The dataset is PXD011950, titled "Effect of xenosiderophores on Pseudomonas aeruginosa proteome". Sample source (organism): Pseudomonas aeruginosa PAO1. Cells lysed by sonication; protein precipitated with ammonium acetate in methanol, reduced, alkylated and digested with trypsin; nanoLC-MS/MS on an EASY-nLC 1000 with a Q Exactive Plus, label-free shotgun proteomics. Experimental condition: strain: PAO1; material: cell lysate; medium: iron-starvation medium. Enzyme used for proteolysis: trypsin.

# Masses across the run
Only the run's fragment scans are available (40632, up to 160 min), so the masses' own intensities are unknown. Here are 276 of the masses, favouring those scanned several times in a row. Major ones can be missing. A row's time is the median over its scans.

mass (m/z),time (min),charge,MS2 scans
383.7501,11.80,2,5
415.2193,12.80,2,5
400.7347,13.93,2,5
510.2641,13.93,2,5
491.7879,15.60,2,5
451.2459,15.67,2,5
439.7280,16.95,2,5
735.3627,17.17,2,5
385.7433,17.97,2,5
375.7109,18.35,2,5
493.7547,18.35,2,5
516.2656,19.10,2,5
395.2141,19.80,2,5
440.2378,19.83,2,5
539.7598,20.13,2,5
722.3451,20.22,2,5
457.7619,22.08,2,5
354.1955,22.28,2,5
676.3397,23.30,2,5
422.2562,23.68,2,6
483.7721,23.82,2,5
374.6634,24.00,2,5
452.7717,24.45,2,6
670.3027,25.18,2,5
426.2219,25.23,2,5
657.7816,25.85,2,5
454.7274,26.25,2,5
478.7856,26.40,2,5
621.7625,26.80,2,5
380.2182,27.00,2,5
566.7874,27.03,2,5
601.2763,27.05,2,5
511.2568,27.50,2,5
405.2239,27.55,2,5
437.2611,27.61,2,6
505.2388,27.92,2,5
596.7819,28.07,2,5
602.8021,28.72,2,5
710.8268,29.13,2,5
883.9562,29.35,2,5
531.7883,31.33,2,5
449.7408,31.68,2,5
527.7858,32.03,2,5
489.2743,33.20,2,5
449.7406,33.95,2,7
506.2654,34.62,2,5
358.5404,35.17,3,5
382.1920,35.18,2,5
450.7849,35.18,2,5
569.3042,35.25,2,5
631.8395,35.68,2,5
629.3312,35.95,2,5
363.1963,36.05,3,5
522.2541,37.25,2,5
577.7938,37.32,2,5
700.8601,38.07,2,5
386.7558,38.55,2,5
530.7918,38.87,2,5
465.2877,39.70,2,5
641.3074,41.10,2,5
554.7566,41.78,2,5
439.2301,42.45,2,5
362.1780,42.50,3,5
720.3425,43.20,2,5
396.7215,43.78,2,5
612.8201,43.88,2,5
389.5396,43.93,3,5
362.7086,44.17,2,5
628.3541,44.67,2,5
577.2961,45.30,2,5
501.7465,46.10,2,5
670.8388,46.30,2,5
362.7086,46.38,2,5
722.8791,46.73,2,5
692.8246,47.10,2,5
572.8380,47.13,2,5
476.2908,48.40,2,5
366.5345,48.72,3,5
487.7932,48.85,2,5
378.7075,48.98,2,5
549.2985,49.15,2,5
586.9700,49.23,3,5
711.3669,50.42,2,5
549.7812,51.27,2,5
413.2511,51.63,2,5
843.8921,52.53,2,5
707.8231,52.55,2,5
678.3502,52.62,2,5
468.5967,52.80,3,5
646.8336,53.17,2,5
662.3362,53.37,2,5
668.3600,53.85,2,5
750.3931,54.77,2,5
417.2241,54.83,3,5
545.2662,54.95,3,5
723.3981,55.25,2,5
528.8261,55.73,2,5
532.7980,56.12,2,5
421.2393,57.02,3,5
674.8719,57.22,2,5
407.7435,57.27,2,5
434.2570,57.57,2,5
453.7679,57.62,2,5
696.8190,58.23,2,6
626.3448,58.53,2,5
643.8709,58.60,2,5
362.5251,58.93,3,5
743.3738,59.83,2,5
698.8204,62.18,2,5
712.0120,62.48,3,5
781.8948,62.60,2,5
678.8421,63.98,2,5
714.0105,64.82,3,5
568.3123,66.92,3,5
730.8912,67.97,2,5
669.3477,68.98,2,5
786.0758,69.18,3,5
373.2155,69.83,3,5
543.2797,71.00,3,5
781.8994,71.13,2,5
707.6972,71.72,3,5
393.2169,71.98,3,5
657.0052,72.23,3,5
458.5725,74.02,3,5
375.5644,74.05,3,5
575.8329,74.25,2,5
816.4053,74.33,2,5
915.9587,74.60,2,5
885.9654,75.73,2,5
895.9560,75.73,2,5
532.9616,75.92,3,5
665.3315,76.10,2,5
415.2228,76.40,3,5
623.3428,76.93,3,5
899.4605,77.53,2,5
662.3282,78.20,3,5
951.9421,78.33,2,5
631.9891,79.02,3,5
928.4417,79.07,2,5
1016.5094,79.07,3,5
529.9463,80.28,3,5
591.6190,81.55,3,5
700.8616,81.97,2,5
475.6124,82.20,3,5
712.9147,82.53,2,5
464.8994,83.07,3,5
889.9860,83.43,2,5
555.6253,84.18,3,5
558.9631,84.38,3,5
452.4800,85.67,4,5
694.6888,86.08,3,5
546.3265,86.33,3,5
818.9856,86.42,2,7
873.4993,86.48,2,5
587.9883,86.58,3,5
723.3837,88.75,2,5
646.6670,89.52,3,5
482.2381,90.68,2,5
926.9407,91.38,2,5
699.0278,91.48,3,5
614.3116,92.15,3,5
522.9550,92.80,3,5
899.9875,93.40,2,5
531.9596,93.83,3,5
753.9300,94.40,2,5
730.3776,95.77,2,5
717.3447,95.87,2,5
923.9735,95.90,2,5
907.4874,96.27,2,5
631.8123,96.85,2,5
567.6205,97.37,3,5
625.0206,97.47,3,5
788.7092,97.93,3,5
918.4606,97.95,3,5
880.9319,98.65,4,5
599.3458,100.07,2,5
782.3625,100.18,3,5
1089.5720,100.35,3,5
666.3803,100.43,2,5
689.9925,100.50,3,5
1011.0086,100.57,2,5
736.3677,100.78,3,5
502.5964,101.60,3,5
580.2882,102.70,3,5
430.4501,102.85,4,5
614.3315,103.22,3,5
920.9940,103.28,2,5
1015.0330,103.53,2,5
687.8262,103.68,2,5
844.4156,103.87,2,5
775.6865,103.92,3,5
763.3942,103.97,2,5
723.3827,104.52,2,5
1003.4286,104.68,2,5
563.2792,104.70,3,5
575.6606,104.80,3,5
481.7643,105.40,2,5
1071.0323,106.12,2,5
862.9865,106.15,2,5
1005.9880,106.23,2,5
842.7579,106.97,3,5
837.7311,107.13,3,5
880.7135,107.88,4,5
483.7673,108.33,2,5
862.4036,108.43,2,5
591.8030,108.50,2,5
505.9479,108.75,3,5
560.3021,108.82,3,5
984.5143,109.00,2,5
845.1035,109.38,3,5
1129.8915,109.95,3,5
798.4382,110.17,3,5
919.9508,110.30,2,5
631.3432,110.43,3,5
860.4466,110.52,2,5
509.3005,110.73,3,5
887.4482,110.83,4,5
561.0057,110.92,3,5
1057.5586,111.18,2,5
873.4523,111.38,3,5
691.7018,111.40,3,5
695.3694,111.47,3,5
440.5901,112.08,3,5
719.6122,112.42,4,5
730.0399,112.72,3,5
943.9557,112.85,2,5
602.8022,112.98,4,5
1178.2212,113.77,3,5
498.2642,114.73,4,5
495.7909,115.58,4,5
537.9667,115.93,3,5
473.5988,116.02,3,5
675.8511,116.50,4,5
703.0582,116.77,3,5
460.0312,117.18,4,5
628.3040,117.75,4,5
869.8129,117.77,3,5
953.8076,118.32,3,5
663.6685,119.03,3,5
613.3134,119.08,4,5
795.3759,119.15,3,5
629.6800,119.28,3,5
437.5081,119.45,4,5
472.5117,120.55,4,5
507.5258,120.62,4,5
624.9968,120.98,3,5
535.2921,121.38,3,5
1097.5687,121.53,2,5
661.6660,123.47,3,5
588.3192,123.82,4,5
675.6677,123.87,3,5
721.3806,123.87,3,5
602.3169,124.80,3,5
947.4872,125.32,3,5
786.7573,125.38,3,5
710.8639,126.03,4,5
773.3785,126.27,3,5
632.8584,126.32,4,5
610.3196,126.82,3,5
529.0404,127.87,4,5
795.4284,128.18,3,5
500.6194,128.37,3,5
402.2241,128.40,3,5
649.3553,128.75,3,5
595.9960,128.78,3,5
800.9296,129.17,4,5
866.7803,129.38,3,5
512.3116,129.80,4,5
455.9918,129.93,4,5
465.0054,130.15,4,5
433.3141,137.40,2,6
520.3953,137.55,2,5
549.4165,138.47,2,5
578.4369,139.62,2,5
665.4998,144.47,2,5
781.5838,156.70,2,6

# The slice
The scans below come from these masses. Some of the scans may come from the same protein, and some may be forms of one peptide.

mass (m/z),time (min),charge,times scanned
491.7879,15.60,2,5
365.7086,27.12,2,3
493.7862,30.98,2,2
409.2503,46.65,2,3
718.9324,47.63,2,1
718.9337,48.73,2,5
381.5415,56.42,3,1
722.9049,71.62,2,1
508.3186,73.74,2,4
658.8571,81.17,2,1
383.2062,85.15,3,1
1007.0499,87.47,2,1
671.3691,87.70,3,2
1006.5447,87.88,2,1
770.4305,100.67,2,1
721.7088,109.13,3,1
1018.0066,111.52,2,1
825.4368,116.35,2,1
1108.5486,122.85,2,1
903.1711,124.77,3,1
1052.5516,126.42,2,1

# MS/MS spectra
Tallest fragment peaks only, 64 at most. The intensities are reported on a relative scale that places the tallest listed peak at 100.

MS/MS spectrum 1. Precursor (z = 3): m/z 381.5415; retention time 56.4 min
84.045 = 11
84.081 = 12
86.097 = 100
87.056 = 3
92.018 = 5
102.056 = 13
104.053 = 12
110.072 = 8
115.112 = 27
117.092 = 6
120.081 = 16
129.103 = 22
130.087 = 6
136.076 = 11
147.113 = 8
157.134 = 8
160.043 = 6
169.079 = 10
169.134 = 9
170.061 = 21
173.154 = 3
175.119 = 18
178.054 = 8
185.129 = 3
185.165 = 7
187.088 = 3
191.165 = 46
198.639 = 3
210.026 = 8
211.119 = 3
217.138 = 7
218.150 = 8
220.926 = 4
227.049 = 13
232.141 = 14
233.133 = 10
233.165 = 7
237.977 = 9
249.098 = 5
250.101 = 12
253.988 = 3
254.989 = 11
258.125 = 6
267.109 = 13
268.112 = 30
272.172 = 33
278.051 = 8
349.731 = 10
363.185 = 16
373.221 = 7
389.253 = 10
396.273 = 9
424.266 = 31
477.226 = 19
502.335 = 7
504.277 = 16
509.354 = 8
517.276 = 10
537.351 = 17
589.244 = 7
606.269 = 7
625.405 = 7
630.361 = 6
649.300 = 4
Candidates:
* ARPVLENMGR, probability 0.99
Protein: 3-hydroxyisobutyrate dehydrogenase (mmsB, P28811)
Peak assignments: 175.119 = y_1; 232.141 = y_2; 363.185 = y_3; 477.226 = y_4; 606.269 = y_5; 424.266 = b_4; 537.351 = b_5; 589.244 = y_5-17; 211.119 = b_2-17; 396.273 = a_4; 509.354 = a_5; 84.045 = imm(E-18); 86.097 = imm(L/I); 87.056 = imm(N); 102.056 = imm(E); 104.053 = imm(M)

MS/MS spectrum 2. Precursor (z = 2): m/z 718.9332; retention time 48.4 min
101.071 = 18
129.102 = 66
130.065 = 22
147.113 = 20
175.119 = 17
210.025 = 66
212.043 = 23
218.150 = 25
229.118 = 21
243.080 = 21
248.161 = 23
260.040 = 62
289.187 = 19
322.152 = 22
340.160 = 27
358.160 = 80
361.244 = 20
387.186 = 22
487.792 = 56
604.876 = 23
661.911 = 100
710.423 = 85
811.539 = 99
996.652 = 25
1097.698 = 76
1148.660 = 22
Candidates:
* NPQTGKPIKIAAAK, probability 0.99
Protein: DNA-binding protein HU-beta (hupB, P05384)
Peak assignments: 147.113 = y_1; 218.150 = y_2; 289.187 = y_3; 811.539 = y_8; 996.652 = y_10; 1097.698 = y_11; 661.911 = y_13^2; 340.160 = b_3; 1148.660 = b_11; 129.102 = y_1-18; 604.876 = y_12-17^2; 322.152 = b_3-18; 710.423 = p-17^2; 101.071 = imm(Q)

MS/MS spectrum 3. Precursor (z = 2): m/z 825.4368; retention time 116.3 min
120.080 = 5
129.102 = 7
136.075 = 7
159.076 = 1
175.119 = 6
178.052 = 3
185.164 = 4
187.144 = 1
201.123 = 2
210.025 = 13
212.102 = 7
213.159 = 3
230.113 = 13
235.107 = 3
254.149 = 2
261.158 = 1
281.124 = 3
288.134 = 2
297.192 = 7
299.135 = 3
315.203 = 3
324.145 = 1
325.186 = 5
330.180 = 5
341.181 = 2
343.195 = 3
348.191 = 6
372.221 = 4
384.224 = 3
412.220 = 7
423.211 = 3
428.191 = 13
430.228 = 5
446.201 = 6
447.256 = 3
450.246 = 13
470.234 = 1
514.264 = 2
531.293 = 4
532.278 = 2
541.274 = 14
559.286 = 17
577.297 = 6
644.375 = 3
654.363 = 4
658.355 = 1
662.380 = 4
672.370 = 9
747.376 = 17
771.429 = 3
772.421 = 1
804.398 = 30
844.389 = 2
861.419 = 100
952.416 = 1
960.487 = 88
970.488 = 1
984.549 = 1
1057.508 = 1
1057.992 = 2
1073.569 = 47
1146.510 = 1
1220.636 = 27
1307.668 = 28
Candidates:
* AGTLSFIVGGPAEGFAR, probability 0.99
Protein: 3-hydroxyisobutyrate dehydrogenase (mmsB, P28811)
Peak assignments: 175.119 = y_1; 450.246 = y_4; 747.376 = y_7; 804.398 = y_8; 861.419 = y_9; 960.487 = y_10; 1073.569 = y_11; 1220.636 = y_12; 1307.668 = y_13; 230.113 = b_3; 343.195 = b_4; 430.228 = b_5; 577.297 = b_6; 844.389 = y_9-17; 212.102 = b_3-18; 325.186 = b_4-18; 412.220 = b_5-18; 559.286 = b_6-18; 672.370 = b_7-18; 771.429 = b_8-18; 315.203 = a_4; 159.076 = GT internal; 185.164 = IV-28 internal; 201.123 = LS internal; 213.159 = IV internal; 235.107 = SF internal; 261.158 = FI internal; 330.180 = LSF-18 internal; 348.191 = LSF internal; 447.256 = SFIV internal; 120.080 = imm(F)

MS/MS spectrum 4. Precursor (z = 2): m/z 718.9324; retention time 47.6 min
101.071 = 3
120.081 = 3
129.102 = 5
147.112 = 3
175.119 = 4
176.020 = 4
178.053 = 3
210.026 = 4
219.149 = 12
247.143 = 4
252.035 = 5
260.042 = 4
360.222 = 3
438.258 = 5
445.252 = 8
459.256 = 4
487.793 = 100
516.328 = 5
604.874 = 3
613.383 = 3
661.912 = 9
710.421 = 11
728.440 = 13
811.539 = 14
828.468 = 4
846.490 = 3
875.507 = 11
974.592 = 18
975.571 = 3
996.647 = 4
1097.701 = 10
Same precursor as scan 2. Shared peaks include that scan's y_1, y_8, y_10, y_11 and y_13^2.
Candidates:
* NPQTGKPIKIAAAK, probability 0.99
Protein: DNA-binding protein HU-beta (hupB, P05384)
Peak assignments: 147.112 = y_1; 360.222 = y_4; 811.539 = y_8; 996.647 = y_10; 1097.701 = y_11; 613.383 = y_12^2; 661.912 = y_13^2; 129.102 = y_1-18; 604.874 = y_12-17^2; 710.421 = p-17^2; 101.071 = imm(Q)

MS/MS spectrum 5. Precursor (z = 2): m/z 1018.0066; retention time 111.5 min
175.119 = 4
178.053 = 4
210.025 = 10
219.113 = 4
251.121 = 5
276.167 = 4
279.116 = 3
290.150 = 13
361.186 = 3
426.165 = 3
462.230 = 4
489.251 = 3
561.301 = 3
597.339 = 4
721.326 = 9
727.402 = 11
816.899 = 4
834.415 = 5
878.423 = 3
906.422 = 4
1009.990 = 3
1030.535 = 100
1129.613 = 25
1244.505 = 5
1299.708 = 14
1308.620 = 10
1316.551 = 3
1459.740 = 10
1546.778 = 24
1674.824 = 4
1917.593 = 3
Candidates:
* FAAAQSC[+57.0215]GLVPVLC[+57.0215]VGETR, probability 0.99
Protein: Triosephosphate isomerase (tpiA, Q9HV51)
Peak assignments: 175.119 = y_1; 276.167 = y_2; 462.230 = y_4; 561.301 = y_5; 721.326 = y_6; 834.415 = y_7; 1030.535 = y_9; 1129.613 = y_10; 1299.708 = y_12; 1459.740 = y_13; 1546.778 = y_14; 1674.824 = y_15; 219.113 = b_2; 290.150 = b_3; 361.186 = b_4; 489.251 = b_5; 906.422 = b_9; 878.423 = a_9

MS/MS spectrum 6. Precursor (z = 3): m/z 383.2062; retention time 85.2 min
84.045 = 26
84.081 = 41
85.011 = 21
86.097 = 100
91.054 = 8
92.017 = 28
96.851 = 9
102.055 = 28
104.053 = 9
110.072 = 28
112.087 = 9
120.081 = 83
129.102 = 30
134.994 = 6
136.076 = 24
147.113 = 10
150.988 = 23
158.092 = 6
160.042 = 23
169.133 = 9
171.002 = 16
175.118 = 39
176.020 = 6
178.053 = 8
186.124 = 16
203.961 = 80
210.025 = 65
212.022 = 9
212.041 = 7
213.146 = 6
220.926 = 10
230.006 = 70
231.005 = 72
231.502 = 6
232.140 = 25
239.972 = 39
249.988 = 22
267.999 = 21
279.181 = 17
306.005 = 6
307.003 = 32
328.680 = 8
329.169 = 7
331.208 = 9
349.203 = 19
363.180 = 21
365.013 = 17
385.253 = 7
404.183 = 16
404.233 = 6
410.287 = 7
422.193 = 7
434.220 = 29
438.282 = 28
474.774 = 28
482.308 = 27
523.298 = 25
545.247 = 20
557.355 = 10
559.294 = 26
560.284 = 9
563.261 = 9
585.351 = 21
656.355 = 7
Candidates:
* ARPLFEAMGR, probability 0.99
Protein: a variant or close relative of 3-hydroxyisobutyrate dehydrogenase (mmsB, P28811)
Peak assignments: 175.118 = y_1; 232.140 = y_2; 363.180 = y_3; 434.220 = y_4; 563.261 = y_5; 438.282 = b_4; 585.351 = b_5; 158.092 = y_1-17; 545.247 = y_5-18; 410.287 = a_4; 557.355 = a_5; 84.045 = imm(E-18); 86.097 = imm(L/I); 102.055 = imm(E); 104.053 = imm(M); 112.087 = imm(R-17); 120.081 = imm(F)

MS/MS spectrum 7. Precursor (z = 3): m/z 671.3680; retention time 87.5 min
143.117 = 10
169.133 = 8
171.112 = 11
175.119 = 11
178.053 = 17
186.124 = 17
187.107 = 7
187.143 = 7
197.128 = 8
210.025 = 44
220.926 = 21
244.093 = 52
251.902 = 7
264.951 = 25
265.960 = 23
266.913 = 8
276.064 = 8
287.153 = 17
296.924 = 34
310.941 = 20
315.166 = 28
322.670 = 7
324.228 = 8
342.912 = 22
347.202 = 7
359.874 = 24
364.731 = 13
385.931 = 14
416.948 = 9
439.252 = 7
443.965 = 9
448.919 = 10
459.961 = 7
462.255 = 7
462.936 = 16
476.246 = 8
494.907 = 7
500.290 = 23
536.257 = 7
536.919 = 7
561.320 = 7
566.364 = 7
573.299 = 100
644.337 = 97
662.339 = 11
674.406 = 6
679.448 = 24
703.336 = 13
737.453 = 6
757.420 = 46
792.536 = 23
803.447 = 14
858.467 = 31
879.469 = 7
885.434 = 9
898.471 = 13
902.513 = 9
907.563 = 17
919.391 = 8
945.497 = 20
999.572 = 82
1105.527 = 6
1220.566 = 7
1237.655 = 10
Candidates:
* VAGKPLLIDC[+57.0215]STIAPETAR, probability 0.99
Protein: 3-hydroxyisobutyrate dehydrogenase (mmsB, P28811)
Peak assignments: 175.119 = y_1; 347.202 = y_3; 476.246 = y_4; 573.299 = y_5; 287.153 = y_5^2; 644.337 = y_6; 322.670 = y_6^2; 757.420 = y_7; 858.467 = y_8; 945.497 = y_9; 1105.527 = y_10; 1220.566 = y_11; 171.112 = b_2; 566.364 = b_6; 679.448 = b_7; 792.536 = b_8; 907.563 = b_9; 1237.655 = b_12-18; 143.117 = a_2; 324.228 = PLL internal

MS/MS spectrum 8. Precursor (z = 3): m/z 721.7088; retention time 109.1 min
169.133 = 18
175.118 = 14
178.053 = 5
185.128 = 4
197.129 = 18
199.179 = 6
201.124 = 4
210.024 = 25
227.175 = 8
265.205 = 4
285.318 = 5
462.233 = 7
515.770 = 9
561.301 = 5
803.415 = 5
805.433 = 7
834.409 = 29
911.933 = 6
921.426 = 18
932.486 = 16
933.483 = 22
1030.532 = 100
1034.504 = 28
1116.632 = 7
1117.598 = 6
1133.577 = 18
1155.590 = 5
Compared with scan 5, this peptide measures about 128.11 Da heavier. The peaks in common include scan 5's y_1, y_4, y_5, y_7 and y_9.
Candidates:
* KFAAAQSC[+57.0215]GLVPVLC[+57.0215]VGETR, probability 0.90
Protein: Triosephosphate isomerase (tpiA, Q9HV51)
Peak assignments: 175.118 = y_1; 462.233 = y_4; 561.301 = y_5; 834.409 = y_7; 933.483 = y_8; 1030.532 = y_9; 515.770 = y_9^2; 921.426 = b_9; 1034.504 = b_10; 1133.577 = b_11; 169.133 = VP-28 internal; 197.129 = VP internal

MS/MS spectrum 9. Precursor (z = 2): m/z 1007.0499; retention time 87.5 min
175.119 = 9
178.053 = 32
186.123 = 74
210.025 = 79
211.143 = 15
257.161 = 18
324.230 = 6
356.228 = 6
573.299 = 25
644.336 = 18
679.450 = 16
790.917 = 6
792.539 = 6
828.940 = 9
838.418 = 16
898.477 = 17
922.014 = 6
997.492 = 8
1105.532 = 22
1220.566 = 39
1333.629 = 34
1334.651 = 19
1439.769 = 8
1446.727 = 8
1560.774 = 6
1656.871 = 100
Candidates:
* VAGKPLLIDC[+57.0215]STIAPETAR as its M+1 isotope, probability 0.90
Protein: 3-hydroxyisobutyrate dehydrogenase (mmsB, P28811)
Peak assignments: 175.119 = y_1; 573.299 = y_5; 644.336 = y_6; 1105.532 = y_10; 1220.566 = y_11; 1333.629 = y_12; 1446.727 = y_13; 1656.871 = y_15; 828.940 = y_15^2; 356.228 = b_4; 679.450 = b_7; 792.539 = b_8; 1439.769 = b_14; 186.123 = GK internal; 211.143 = PL internal; 257.161 = AGK internal; 324.230 = PLL internal

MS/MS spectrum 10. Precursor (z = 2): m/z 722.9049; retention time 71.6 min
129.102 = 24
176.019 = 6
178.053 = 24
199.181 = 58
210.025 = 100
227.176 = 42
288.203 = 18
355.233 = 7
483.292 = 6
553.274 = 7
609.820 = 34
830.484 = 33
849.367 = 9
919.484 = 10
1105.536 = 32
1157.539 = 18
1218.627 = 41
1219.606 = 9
Candidates:
* LILGESDEVVSRK, probability 0.85
* none of these, probability 0.15
Protein: Triosephosphate isomerase (tpiA, Q9HV51)
Peak assignments: 919.484 = y_8; 1105.536 = y_10; 553.274 = y_10^2; 1218.627 = y_11; 609.820 = y_11^2; 227.176 = b_2; 129.102 = y_1-18; 199.181 = a_2

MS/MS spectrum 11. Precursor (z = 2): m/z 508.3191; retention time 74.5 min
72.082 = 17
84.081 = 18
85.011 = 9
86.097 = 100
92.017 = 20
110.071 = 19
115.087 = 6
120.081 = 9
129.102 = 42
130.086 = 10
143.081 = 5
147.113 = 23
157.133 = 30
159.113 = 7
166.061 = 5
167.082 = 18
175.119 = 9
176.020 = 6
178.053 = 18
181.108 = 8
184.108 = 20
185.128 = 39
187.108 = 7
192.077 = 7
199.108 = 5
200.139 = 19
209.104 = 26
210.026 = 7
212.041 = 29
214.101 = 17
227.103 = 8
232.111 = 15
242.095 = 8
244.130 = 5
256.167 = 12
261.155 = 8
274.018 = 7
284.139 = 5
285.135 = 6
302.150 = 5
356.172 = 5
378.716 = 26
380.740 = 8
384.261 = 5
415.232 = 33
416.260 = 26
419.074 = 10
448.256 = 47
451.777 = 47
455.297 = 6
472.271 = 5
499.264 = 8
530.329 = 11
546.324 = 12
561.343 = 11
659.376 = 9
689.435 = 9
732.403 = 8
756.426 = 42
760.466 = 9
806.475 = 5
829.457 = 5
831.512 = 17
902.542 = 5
Candidates:
* IAAAKIPGFK, probability 0.99
Protein: DNA-binding protein HU-beta (hupB, P05384)
Peak assignments: 147.113 = y_1; 448.256 = y_4; 561.343 = y_5; 689.435 = y_6; 760.466 = y_7; 380.740 = y_7^2; 831.512 = y_8; 416.260 = y_8^2; 902.542 = y_9; 451.777 = y_9^2; 185.128 = b_2; 256.167 = b_3; 455.297 = b_5; 129.102 = y_1-18; 130.086 = y_1-17; 157.133 = a_2; 115.087 = AA-28 internal; 143.081 = AA internal; 200.139 = AK internal; 302.150 = PGF internal; 384.261 = AAKI internal; 415.232 = IPGF internal; 84.081 = imm(K-17); 86.097 = imm(L/I); 120.081 = imm(F)

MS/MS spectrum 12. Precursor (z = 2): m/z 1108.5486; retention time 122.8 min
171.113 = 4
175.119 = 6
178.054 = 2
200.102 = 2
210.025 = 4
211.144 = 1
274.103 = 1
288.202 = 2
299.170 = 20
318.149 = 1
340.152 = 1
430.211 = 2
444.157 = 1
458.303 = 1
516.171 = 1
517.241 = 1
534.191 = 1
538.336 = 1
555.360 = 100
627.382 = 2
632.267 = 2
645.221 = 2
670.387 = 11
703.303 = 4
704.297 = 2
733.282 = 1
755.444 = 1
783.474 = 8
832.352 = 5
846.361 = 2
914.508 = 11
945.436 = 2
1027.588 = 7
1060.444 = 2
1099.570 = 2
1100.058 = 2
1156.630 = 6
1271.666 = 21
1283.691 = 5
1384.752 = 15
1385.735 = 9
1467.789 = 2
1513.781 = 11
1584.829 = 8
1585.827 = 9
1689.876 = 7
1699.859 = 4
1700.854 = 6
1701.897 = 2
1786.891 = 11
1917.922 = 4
Candidates:
* VAQMSDAEIDELMLDPGIIR, probability 0.99
Protein: DNA-3-methyladenine glycosylase I (tag, Q9I7B6)
Peak assignments: 175.119 = y_1; 288.202 = y_2; 458.303 = y_4; 555.360 = y_5; 670.387 = y_6; 783.474 = y_7; 914.508 = y_8; 1027.588 = y_9; 1156.630 = y_10; 1271.666 = y_11; 1384.752 = y_12; 1513.781 = y_13; 1584.829 = y_14; 1699.859 = y_15; 1786.891 = y_16; 1917.922 = y_17; 171.113 = b_2; 299.170 = b_3; 430.211 = b_4; 517.241 = b_5; 632.267 = b_6; 703.303 = b_7; 832.352 = b_8; 945.436 = b_9; 1060.444 = b_10; 538.336 = y_5-17; 1100.058 = p-17^2; 200.102 = AQ internal; 274.103 = SDA internal; 1585.827 = y_14+i; 1700.854 = y_15+i

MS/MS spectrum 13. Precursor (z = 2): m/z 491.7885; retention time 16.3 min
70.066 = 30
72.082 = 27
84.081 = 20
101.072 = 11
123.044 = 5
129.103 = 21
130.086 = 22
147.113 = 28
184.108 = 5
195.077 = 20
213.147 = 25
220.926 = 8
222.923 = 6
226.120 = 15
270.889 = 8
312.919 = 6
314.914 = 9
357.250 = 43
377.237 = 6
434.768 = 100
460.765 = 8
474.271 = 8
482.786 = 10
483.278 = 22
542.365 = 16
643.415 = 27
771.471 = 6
Relative to scan 4, the neutral mass is about 454.29 Da lighter. The peaks in common include that scan's y_1. Shifted by that mass, divided by the ion's charge: that scan's y_8 to 357.250 (y_3 here), y_10 to 542.365 (y_5 here), y_11 to 643.415 (y_6 here), y_13^2 to 434.768 (y_8^2 here).
Candidates:
* NPQTGKPIK, probability 0.99
Protein: DNA-binding protein HU-beta (hupB, P05384)
Peak assignments: 147.113 = y_1; 357.250 = y_3; 542.365 = y_5; 643.415 = y_6; 771.471 = y_7; 434.768 = y_8^2; 129.103 = y_1-18; 130.086 = y_1-17; 377.237 = y_7-18^2; 195.077 = b_2-17; 184.108 = a_2; 482.786 = p-18^2; 483.278 = p-17^2; 226.120 = PQ internal; 70.066 = imm(P); 84.081 = imm(K-17); 101.072 = imm(Q)

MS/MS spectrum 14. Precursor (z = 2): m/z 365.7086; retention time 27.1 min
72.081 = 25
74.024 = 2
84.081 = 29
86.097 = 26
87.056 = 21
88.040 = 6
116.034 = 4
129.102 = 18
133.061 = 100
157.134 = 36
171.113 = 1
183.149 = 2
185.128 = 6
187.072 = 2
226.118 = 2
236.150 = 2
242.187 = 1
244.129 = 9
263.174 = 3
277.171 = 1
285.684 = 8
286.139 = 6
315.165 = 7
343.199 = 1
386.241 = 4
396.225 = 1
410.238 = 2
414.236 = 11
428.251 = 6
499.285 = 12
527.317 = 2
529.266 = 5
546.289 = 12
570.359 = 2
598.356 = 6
Candidates:
* ALKDAVN, probability 0.95
Protein: DNA-binding protein HU-beta (hupB, P05384)
Peak assignments: 133.061 = y_1; 546.289 = y_5; 185.128 = b_2; 428.251 = b_4; 499.285 = b_5; 598.356 = b_6; 116.034 = y_1-17; 286.139 = y_3-17; 529.266 = y_5-17; 410.238 = b_4-18; 157.134 = a_2; 570.359 = a_6; 171.113 = AV internal; 187.072 = DA internal; 242.187 = LK internal; 244.129 = KD internal; 315.165 = KDA internal; 414.236 = KDAV internal; 72.081 = imm(V); 84.081 = imm(K-17); 86.097 = imm(L/I); 87.056 = imm(N); 88.040 = imm(D)

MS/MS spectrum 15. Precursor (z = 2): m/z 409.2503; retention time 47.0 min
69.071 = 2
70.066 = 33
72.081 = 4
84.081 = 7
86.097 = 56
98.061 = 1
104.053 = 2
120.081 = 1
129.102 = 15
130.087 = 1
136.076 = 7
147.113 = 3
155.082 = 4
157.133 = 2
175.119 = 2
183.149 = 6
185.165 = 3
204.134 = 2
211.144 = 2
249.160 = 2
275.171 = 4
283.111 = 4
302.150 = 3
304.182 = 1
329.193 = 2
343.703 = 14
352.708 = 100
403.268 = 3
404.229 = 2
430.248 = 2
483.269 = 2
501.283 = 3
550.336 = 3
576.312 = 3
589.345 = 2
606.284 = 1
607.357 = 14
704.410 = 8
Candidates:
* IPGFKAGK, probability 0.99
Protein: DNA-binding protein HU-beta (hupB, P05384)
Peak assignments: 147.113 = y_1; 204.134 = y_2; 275.171 = y_3; 403.268 = y_4; 550.336 = y_5; 607.357 = y_6; 304.182 = y_6^2; 704.410 = y_7; 352.708 = y_7^2; 211.144 = b_2; 129.102 = y_1-18; 130.087 = y_1-17; 183.149 = a_2; 155.082 = PG internal; 302.150 = PGF internal; 404.229 = GFKA internal; 430.248 = PGFK internal; 501.283 = PGFKA internal; 70.066 = imm(P); 84.081 = imm(K-17); 86.097 = imm(L/I); 120.081 = imm(F)

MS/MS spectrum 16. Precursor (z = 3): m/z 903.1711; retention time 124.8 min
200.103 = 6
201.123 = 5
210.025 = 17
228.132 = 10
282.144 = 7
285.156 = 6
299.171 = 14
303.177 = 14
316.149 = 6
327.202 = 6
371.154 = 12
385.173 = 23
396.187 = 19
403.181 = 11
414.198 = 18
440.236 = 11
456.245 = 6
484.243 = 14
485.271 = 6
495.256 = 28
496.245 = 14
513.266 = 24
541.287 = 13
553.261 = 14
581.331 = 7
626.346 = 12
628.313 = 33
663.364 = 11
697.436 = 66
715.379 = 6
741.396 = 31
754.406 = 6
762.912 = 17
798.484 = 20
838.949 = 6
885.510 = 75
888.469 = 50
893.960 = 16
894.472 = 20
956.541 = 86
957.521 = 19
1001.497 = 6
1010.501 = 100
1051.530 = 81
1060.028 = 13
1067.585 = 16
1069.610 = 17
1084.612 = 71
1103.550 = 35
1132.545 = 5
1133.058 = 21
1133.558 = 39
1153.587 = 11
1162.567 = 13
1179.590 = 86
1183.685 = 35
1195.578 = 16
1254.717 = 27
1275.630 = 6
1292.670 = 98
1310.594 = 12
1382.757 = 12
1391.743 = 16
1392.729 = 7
Candidates:
* LMNKDLGLALANAQAVQASTPLGALAR, probability 0.90
Protein: 3-hydroxyisobutyrate dehydrogenase (mmsB, P28811)
Peak assignments: 697.436 = y_7; 798.484 = y_8; 885.510 = y_9; 1084.612 = y_11; 1183.685 = y_12; 1254.717 = y_13; 1382.757 = y_14; 715.379 = b_6; 956.541 = b_9; 1069.610 = b_10; 663.364 = b_13^2; 762.912 = b_15^2; 1067.585 = y_11-17; 754.406 = b_7-18; 299.171 = LAN internal

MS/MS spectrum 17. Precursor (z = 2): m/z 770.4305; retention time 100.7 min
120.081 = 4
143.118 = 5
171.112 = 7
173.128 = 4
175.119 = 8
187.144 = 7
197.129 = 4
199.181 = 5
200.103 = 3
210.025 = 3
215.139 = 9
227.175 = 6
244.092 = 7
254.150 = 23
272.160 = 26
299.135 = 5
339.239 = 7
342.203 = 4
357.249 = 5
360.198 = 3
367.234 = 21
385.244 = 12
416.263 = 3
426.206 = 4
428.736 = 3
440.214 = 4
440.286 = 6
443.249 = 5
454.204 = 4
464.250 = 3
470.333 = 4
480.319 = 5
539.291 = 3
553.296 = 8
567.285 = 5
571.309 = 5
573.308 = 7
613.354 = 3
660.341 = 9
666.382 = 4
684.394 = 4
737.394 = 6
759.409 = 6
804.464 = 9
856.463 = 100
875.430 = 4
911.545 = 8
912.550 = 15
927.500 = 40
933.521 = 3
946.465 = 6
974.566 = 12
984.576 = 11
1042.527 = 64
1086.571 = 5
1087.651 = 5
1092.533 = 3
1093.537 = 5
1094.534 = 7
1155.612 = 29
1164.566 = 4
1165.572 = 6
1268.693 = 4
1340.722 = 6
Candidates:
* GLTLLDAPVSGGVGGAR, probability 0.99
Protein: 3-hydroxyisobutyrate dehydrogenase (mmsB, P28811)
Peak assignments: 175.119 = y_1; 360.198 = y_4; 573.308 = y_7; 660.341 = y_8; 759.409 = y_9; 856.463 = y_10; 428.736 = y_10^2; 927.500 = y_11; 464.250 = y_11^2; 1042.527 = y_12; 1155.612 = y_13; 1268.693 = y_14; 171.112 = b_2; 272.160 = b_3; 385.244 = b_4; 613.354 = b_6; 684.394 = b_7; 254.150 = b_3-18; 367.234 = b_4-18; 480.319 = b_5-18; 666.382 = b_7-18; 143.118 = a_2; 357.249 = a_4; 187.144 = LT-28 internal; 197.129 = PV internal; 199.181 = LL-28 internal; 215.139 = LT internal; 227.175 = LL internal; 342.203 = LLD internal; 443.249 = TLLD internal
Likely also present: GGTTHLGLPVFNTVK, 2+, precursor 770.93. Ions: 454.204 = b_5; 567.285 = b_6; 737.394 = b_8; 804.464 = y_7; 933.521 = b_10; 974.566 = y_9; 1087.651 = y_10

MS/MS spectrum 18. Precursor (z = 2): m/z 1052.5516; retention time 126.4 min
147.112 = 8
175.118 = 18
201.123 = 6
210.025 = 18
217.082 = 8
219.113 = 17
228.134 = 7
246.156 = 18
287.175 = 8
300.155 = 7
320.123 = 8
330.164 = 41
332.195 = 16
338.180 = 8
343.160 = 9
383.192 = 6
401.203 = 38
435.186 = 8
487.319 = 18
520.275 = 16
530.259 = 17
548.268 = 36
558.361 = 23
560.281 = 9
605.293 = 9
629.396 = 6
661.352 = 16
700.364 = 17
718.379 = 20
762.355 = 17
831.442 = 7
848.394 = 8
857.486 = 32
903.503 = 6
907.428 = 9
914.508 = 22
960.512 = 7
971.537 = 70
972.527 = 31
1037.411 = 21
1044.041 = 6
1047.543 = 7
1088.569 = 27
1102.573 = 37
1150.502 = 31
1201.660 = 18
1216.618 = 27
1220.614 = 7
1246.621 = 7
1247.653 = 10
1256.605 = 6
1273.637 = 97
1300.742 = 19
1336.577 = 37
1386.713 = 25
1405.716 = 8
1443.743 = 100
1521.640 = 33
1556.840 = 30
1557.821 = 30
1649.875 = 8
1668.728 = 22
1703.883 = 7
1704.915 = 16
Candidates:
* TDIAFLGLGNMGGPMAANLLK, probability 0.99
Protein: 3-hydroxyisobutyrate dehydrogenase (mmsB, P28811)
Peak assignments: 147.112 = y_1; 487.319 = y_4; 558.361 = y_5; 629.396 = y_6; 857.486 = y_8; 914.508 = y_9; 971.537 = y_10; 1102.573 = y_11; 1216.618 = y_12; 1273.637 = y_13; 1386.713 = y_14; 1443.743 = y_15; 1556.840 = y_16; 1703.883 = y_17; 217.082 = b_2; 330.164 = b_3; 401.203 = b_4; 548.268 = b_5; 661.352 = b_6; 718.379 = b_7; 1256.605 = y_13-17; 383.192 = b_4-18; 530.259 = b_5-18; 700.364 = b_7-18; 520.275 = a_5; 1044.041 = p-17^2; 219.113 = AF internal; 228.134 = NL internal; 300.155 = DIA internal; 332.195 = IAF internal

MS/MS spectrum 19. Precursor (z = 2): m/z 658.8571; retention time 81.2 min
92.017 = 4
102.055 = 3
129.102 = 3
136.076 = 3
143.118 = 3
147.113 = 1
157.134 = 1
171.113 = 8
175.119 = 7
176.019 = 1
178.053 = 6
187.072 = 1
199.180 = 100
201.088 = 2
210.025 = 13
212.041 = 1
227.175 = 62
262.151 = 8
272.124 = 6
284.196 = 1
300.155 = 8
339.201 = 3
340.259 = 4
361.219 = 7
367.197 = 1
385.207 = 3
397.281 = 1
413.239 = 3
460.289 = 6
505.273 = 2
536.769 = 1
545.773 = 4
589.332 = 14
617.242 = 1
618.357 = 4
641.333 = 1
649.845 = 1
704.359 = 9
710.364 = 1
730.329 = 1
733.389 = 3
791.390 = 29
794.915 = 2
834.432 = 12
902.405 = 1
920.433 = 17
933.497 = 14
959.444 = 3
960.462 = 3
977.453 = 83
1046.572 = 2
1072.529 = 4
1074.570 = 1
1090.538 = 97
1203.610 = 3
Against scan 10, this peptide measures about 128.10 Da lighter. Recurring here: that scan's b_2. Moved by the same mass, divided by the ion's charge: scan 10's y_8 to 791.390 (y_7 here), y_10 to 977.453 (y_9 here), y_11 to 1090.538 (y_10 here), y_11^2 to 545.773 (y_10^2 here).
Candidates:
* LILGESDEVVSR, probability 0.99
Protein: Triosephosphate isomerase (tpiA, Q9HV51)
Peak assignments: 175.119 = y_1; 262.151 = y_2; 361.219 = y_3; 460.289 = y_4; 589.332 = y_5; 704.359 = y_6; 791.390 = y_7; 920.433 = y_8; 977.453 = y_9; 1090.538 = y_10; 545.773 = y_10^2; 227.175 = b_2; 340.259 = b_3; 397.281 = b_4; 959.444 = y_9-18; 1072.529 = y_10-18; 536.769 = y_10-18^2; 199.180 = a_2; 649.845 = p-18^2; 143.118 = LG-28 internal; 171.113 = LG internal; 187.072 = GE internal; 284.196 = ILG internal; 300.155 = LGE internal; 413.239 = ILGE internal; 102.055 = imm(E)

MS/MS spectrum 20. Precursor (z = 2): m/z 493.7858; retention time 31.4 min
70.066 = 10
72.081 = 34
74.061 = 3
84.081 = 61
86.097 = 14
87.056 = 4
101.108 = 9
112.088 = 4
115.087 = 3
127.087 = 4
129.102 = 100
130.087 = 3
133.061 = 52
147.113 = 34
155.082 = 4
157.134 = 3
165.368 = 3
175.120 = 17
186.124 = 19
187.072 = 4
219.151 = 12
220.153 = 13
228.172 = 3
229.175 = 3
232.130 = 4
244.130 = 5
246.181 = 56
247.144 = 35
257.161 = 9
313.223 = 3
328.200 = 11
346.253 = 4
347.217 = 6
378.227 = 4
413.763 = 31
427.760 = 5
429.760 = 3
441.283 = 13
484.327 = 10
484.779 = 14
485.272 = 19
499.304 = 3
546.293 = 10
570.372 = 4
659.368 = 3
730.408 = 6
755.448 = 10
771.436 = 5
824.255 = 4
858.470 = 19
Compared with scan 14, this peptide measures about 256.15 Da heavier. Shared peaks include scan 14's y_1 and y_5. Shifted by that mass: scan 14's b_2 to 441.283 (b_5 here), b_5 to 755.448 (b_8 here).
Candidates:
* AGKALKDAVN, probability 0.99
Protein: DNA-binding protein HU-beta (hupB, P05384)
Peak assignments: 133.061 = y_1; 232.130 = y_2; 546.293 = y_5; 659.368 = y_6; 730.408 = y_7; 429.760 = y_8^2; 257.161 = b_3; 328.200 = b_4; 441.283 = b_5; 755.448 = b_8; 378.227 = b_8^2; 427.760 = b_9^2; 484.779 = p-18^2; 485.272 = p-17^2; 313.223 = KAL internal; 72.081 = imm(V); 84.081 = imm(K-17); 86.097 = imm(L/I); 87.056 = imm(N); 101.108 = imm(K)

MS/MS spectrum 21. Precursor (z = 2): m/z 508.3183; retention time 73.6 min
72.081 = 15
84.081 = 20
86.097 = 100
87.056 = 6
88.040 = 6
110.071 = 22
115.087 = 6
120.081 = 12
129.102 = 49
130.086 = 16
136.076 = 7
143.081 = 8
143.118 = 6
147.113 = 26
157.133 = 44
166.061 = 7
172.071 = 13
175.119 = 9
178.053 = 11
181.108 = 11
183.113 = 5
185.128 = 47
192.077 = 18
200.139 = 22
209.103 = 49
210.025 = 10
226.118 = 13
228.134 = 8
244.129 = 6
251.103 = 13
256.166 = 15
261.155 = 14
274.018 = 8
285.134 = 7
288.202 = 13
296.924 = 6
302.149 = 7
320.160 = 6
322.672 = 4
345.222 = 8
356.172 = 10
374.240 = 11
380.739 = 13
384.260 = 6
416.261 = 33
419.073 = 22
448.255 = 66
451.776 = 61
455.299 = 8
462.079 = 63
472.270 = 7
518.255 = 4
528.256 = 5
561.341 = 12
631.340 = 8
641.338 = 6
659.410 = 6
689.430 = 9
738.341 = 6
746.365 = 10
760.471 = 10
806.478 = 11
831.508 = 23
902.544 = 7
The same precursor as scan 11. Recurring here: scan 11's y_5, y_6, y_7, y_7^2, y_8, y_8^2, y_9 and y_9^2.
Candidates:
* IAAAKIPGFK, probability 0.99
Protein: DNA-binding protein HU-beta (hupB, P05384)
Peak assignments: 147.113 = y_1; 448.255 = y_4; 561.341 = y_5; 689.430 = y_6; 345.222 = y_6^2; 760.471 = y_7; 380.739 = y_7^2; 831.508 = y_8; 416.261 = y_8^2; 902.544 = y_9; 451.776 = y_9^2; 185.128 = b_2; 256.166 = b_3; 455.299 = b_5; 129.102 = y_1-18; 130.086 = y_1-17; 157.133 = a_2; 115.087 = AA-28 internal; 143.081 = AA internal; 200.139 = AK internal; 302.149 = PGF internal; 384.260 = AAKI internal; 84.081 = imm(K-17); 86.097 = imm(L/I); 120.081 = imm(F)

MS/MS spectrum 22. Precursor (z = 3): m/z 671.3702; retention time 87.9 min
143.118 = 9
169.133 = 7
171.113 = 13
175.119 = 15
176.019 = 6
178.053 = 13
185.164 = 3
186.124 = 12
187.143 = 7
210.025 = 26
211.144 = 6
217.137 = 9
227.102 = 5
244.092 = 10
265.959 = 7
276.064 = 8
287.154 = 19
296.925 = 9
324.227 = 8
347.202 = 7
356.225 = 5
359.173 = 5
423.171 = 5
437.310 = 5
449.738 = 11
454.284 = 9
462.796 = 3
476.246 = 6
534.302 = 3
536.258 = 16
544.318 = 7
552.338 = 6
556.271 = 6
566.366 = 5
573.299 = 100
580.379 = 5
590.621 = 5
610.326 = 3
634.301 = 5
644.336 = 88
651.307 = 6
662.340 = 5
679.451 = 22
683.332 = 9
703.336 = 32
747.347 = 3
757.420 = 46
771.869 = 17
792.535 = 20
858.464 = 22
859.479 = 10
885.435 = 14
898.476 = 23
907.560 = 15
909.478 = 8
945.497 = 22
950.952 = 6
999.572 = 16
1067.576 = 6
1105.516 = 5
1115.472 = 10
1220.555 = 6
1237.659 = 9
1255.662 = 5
Same precursor as scan 7 and at about the same time. Recurring here: that scan's y_5, y_5^2, y_6, y_7, y_8, y_9, y_10 and y_11.
Candidates:
* VAGKPLLIDC[+57.0215]STIAPETAR, probability 0.90
Protein: 3-hydroxyisobutyrate dehydrogenase (mmsB, P28811)
Peak assignments: 175.119 = y_1; 347.202 = y_3; 476.246 = y_4; 573.299 = y_5; 287.154 = y_5^2; 644.336 = y_6; 757.420 = y_7; 858.464 = y_8; 945.497 = y_9; 1105.516 = y_10; 1220.555 = y_11; 171.113 = b_2; 356.225 = b_4; 566.366 = b_6; 679.451 = b_7; 792.535 = b_8; 907.560 = b_9; 454.284 = b_9^2; 1067.576 = b_10; 534.302 = b_10^2; 1255.662 = b_12; 556.271 = y_5-17; 1237.659 = b_12-18; 143.118 = a_2; 186.124 = GK internal; 211.144 = PL internal; 227.102 = PE internal; 276.064 = DC[+57.0215] internal; 324.227 = PLL internal; 437.310 = PLLI internal; 552.338 = PLLID internal

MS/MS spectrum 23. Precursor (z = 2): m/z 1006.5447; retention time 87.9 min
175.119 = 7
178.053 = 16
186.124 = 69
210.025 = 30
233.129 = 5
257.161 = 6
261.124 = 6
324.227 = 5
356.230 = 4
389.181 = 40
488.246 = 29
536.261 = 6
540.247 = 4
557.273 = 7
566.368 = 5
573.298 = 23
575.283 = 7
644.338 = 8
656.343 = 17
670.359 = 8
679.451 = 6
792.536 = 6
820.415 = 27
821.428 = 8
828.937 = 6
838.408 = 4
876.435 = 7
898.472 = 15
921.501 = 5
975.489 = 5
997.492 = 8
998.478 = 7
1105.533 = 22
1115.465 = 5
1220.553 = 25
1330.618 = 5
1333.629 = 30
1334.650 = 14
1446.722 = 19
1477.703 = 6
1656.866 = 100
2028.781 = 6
The same neutral mass as scan 7, at another charge and at about the same time. Recurring here: scan 7's b_6, b_7, b_8, y_1, y_5, y_6, y_10 and y_11.
Candidates:
* VAGKPLLIDC[+57.0215]STIAPETAR, probability 0.99
Protein: 3-hydroxyisobutyrate dehydrogenase (mmsB, P28811)
Peak assignments: 175.119 = y_1; 573.298 = y_5; 644.338 = y_6; 1105.533 = y_10; 1220.553 = y_11; 1446.722 = y_13; 1656.866 = y_15; 828.937 = y_15^2; 921.501 = y_17^2; 356.230 = b_4; 566.368 = b_6; 679.451 = b_7; 792.536 = b_8; 186.124 = GK internal; 257.161 = AGK internal; 324.227 = PLL internal

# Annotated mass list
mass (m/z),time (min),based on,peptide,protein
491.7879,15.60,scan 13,NPQTGKPIK,hupB
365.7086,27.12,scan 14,ALKDAVN,hupB
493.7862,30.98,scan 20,AGKALKDAVN,hupB
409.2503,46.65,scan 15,IPGFKAGK,hupB
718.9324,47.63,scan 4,NPQTGKPIKIAAAK,hupB
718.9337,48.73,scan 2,NPQTGKPIKIAAAK,hupB
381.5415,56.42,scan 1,ARPVLENMGR,mmsB
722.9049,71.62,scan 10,LILGESDEVVSRK,tpiA
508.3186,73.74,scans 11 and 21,IAAAKIPGFK,hupB
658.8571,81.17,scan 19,LILGESDEVVSR,tpiA
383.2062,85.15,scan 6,ARPLFEAMGR,a variant or close relative of mmsB
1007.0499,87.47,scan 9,VAGKPLLIDC[+57.0215]STIAPETAR as its M+1 isotope,mmsB
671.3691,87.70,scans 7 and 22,VAGKPLLIDC[+57.0215]STIAPETAR,mmsB
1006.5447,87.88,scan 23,VAGKPLLIDC[+57.0215]STIAPETAR,mmsB
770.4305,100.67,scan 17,GLTLLDAPVSGGVGGAR,mmsB
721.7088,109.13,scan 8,KFAAAQSC[+57.0215]GLVPVLC[+57.0215]VGETR,tpiA
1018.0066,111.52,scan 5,FAAAQSC[+57.0215]GLVPVLC[+57.0215]VGETR,tpiA
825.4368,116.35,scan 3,AGTLSFIVGGPAEGFAR,mmsB
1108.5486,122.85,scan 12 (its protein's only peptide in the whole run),VAQMSDAEIDELMLDPGIIR,tag (rests on one peptide)
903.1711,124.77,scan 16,LMNKDLGLALANAQAVQASTPLGALAR,mmsB
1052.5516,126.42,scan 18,TDIAFLGLGNMGGPMAANLLK,mmsB

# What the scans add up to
- Scans 1, 3, 6, 7, 9, 16, 17, 18, 22 and 23: 7 peptides of 3-hydroxyisobutyrate dehydrogenase (mmsB, P28811) or of its close relatives.
- Scans 2, 4, 11, 13, 14, 15, 20 and 21: 6 peptides of DNA-binding protein HU-beta (hupB, P05384). These scans cover residues 62-90 of its 90 residues.
- Scans 5, 8, 10 and 19: 4 peptides of Triosephosphate isomerase (tpiA, Q9HV51). These scans cover residues 100-131 of its 251 residues.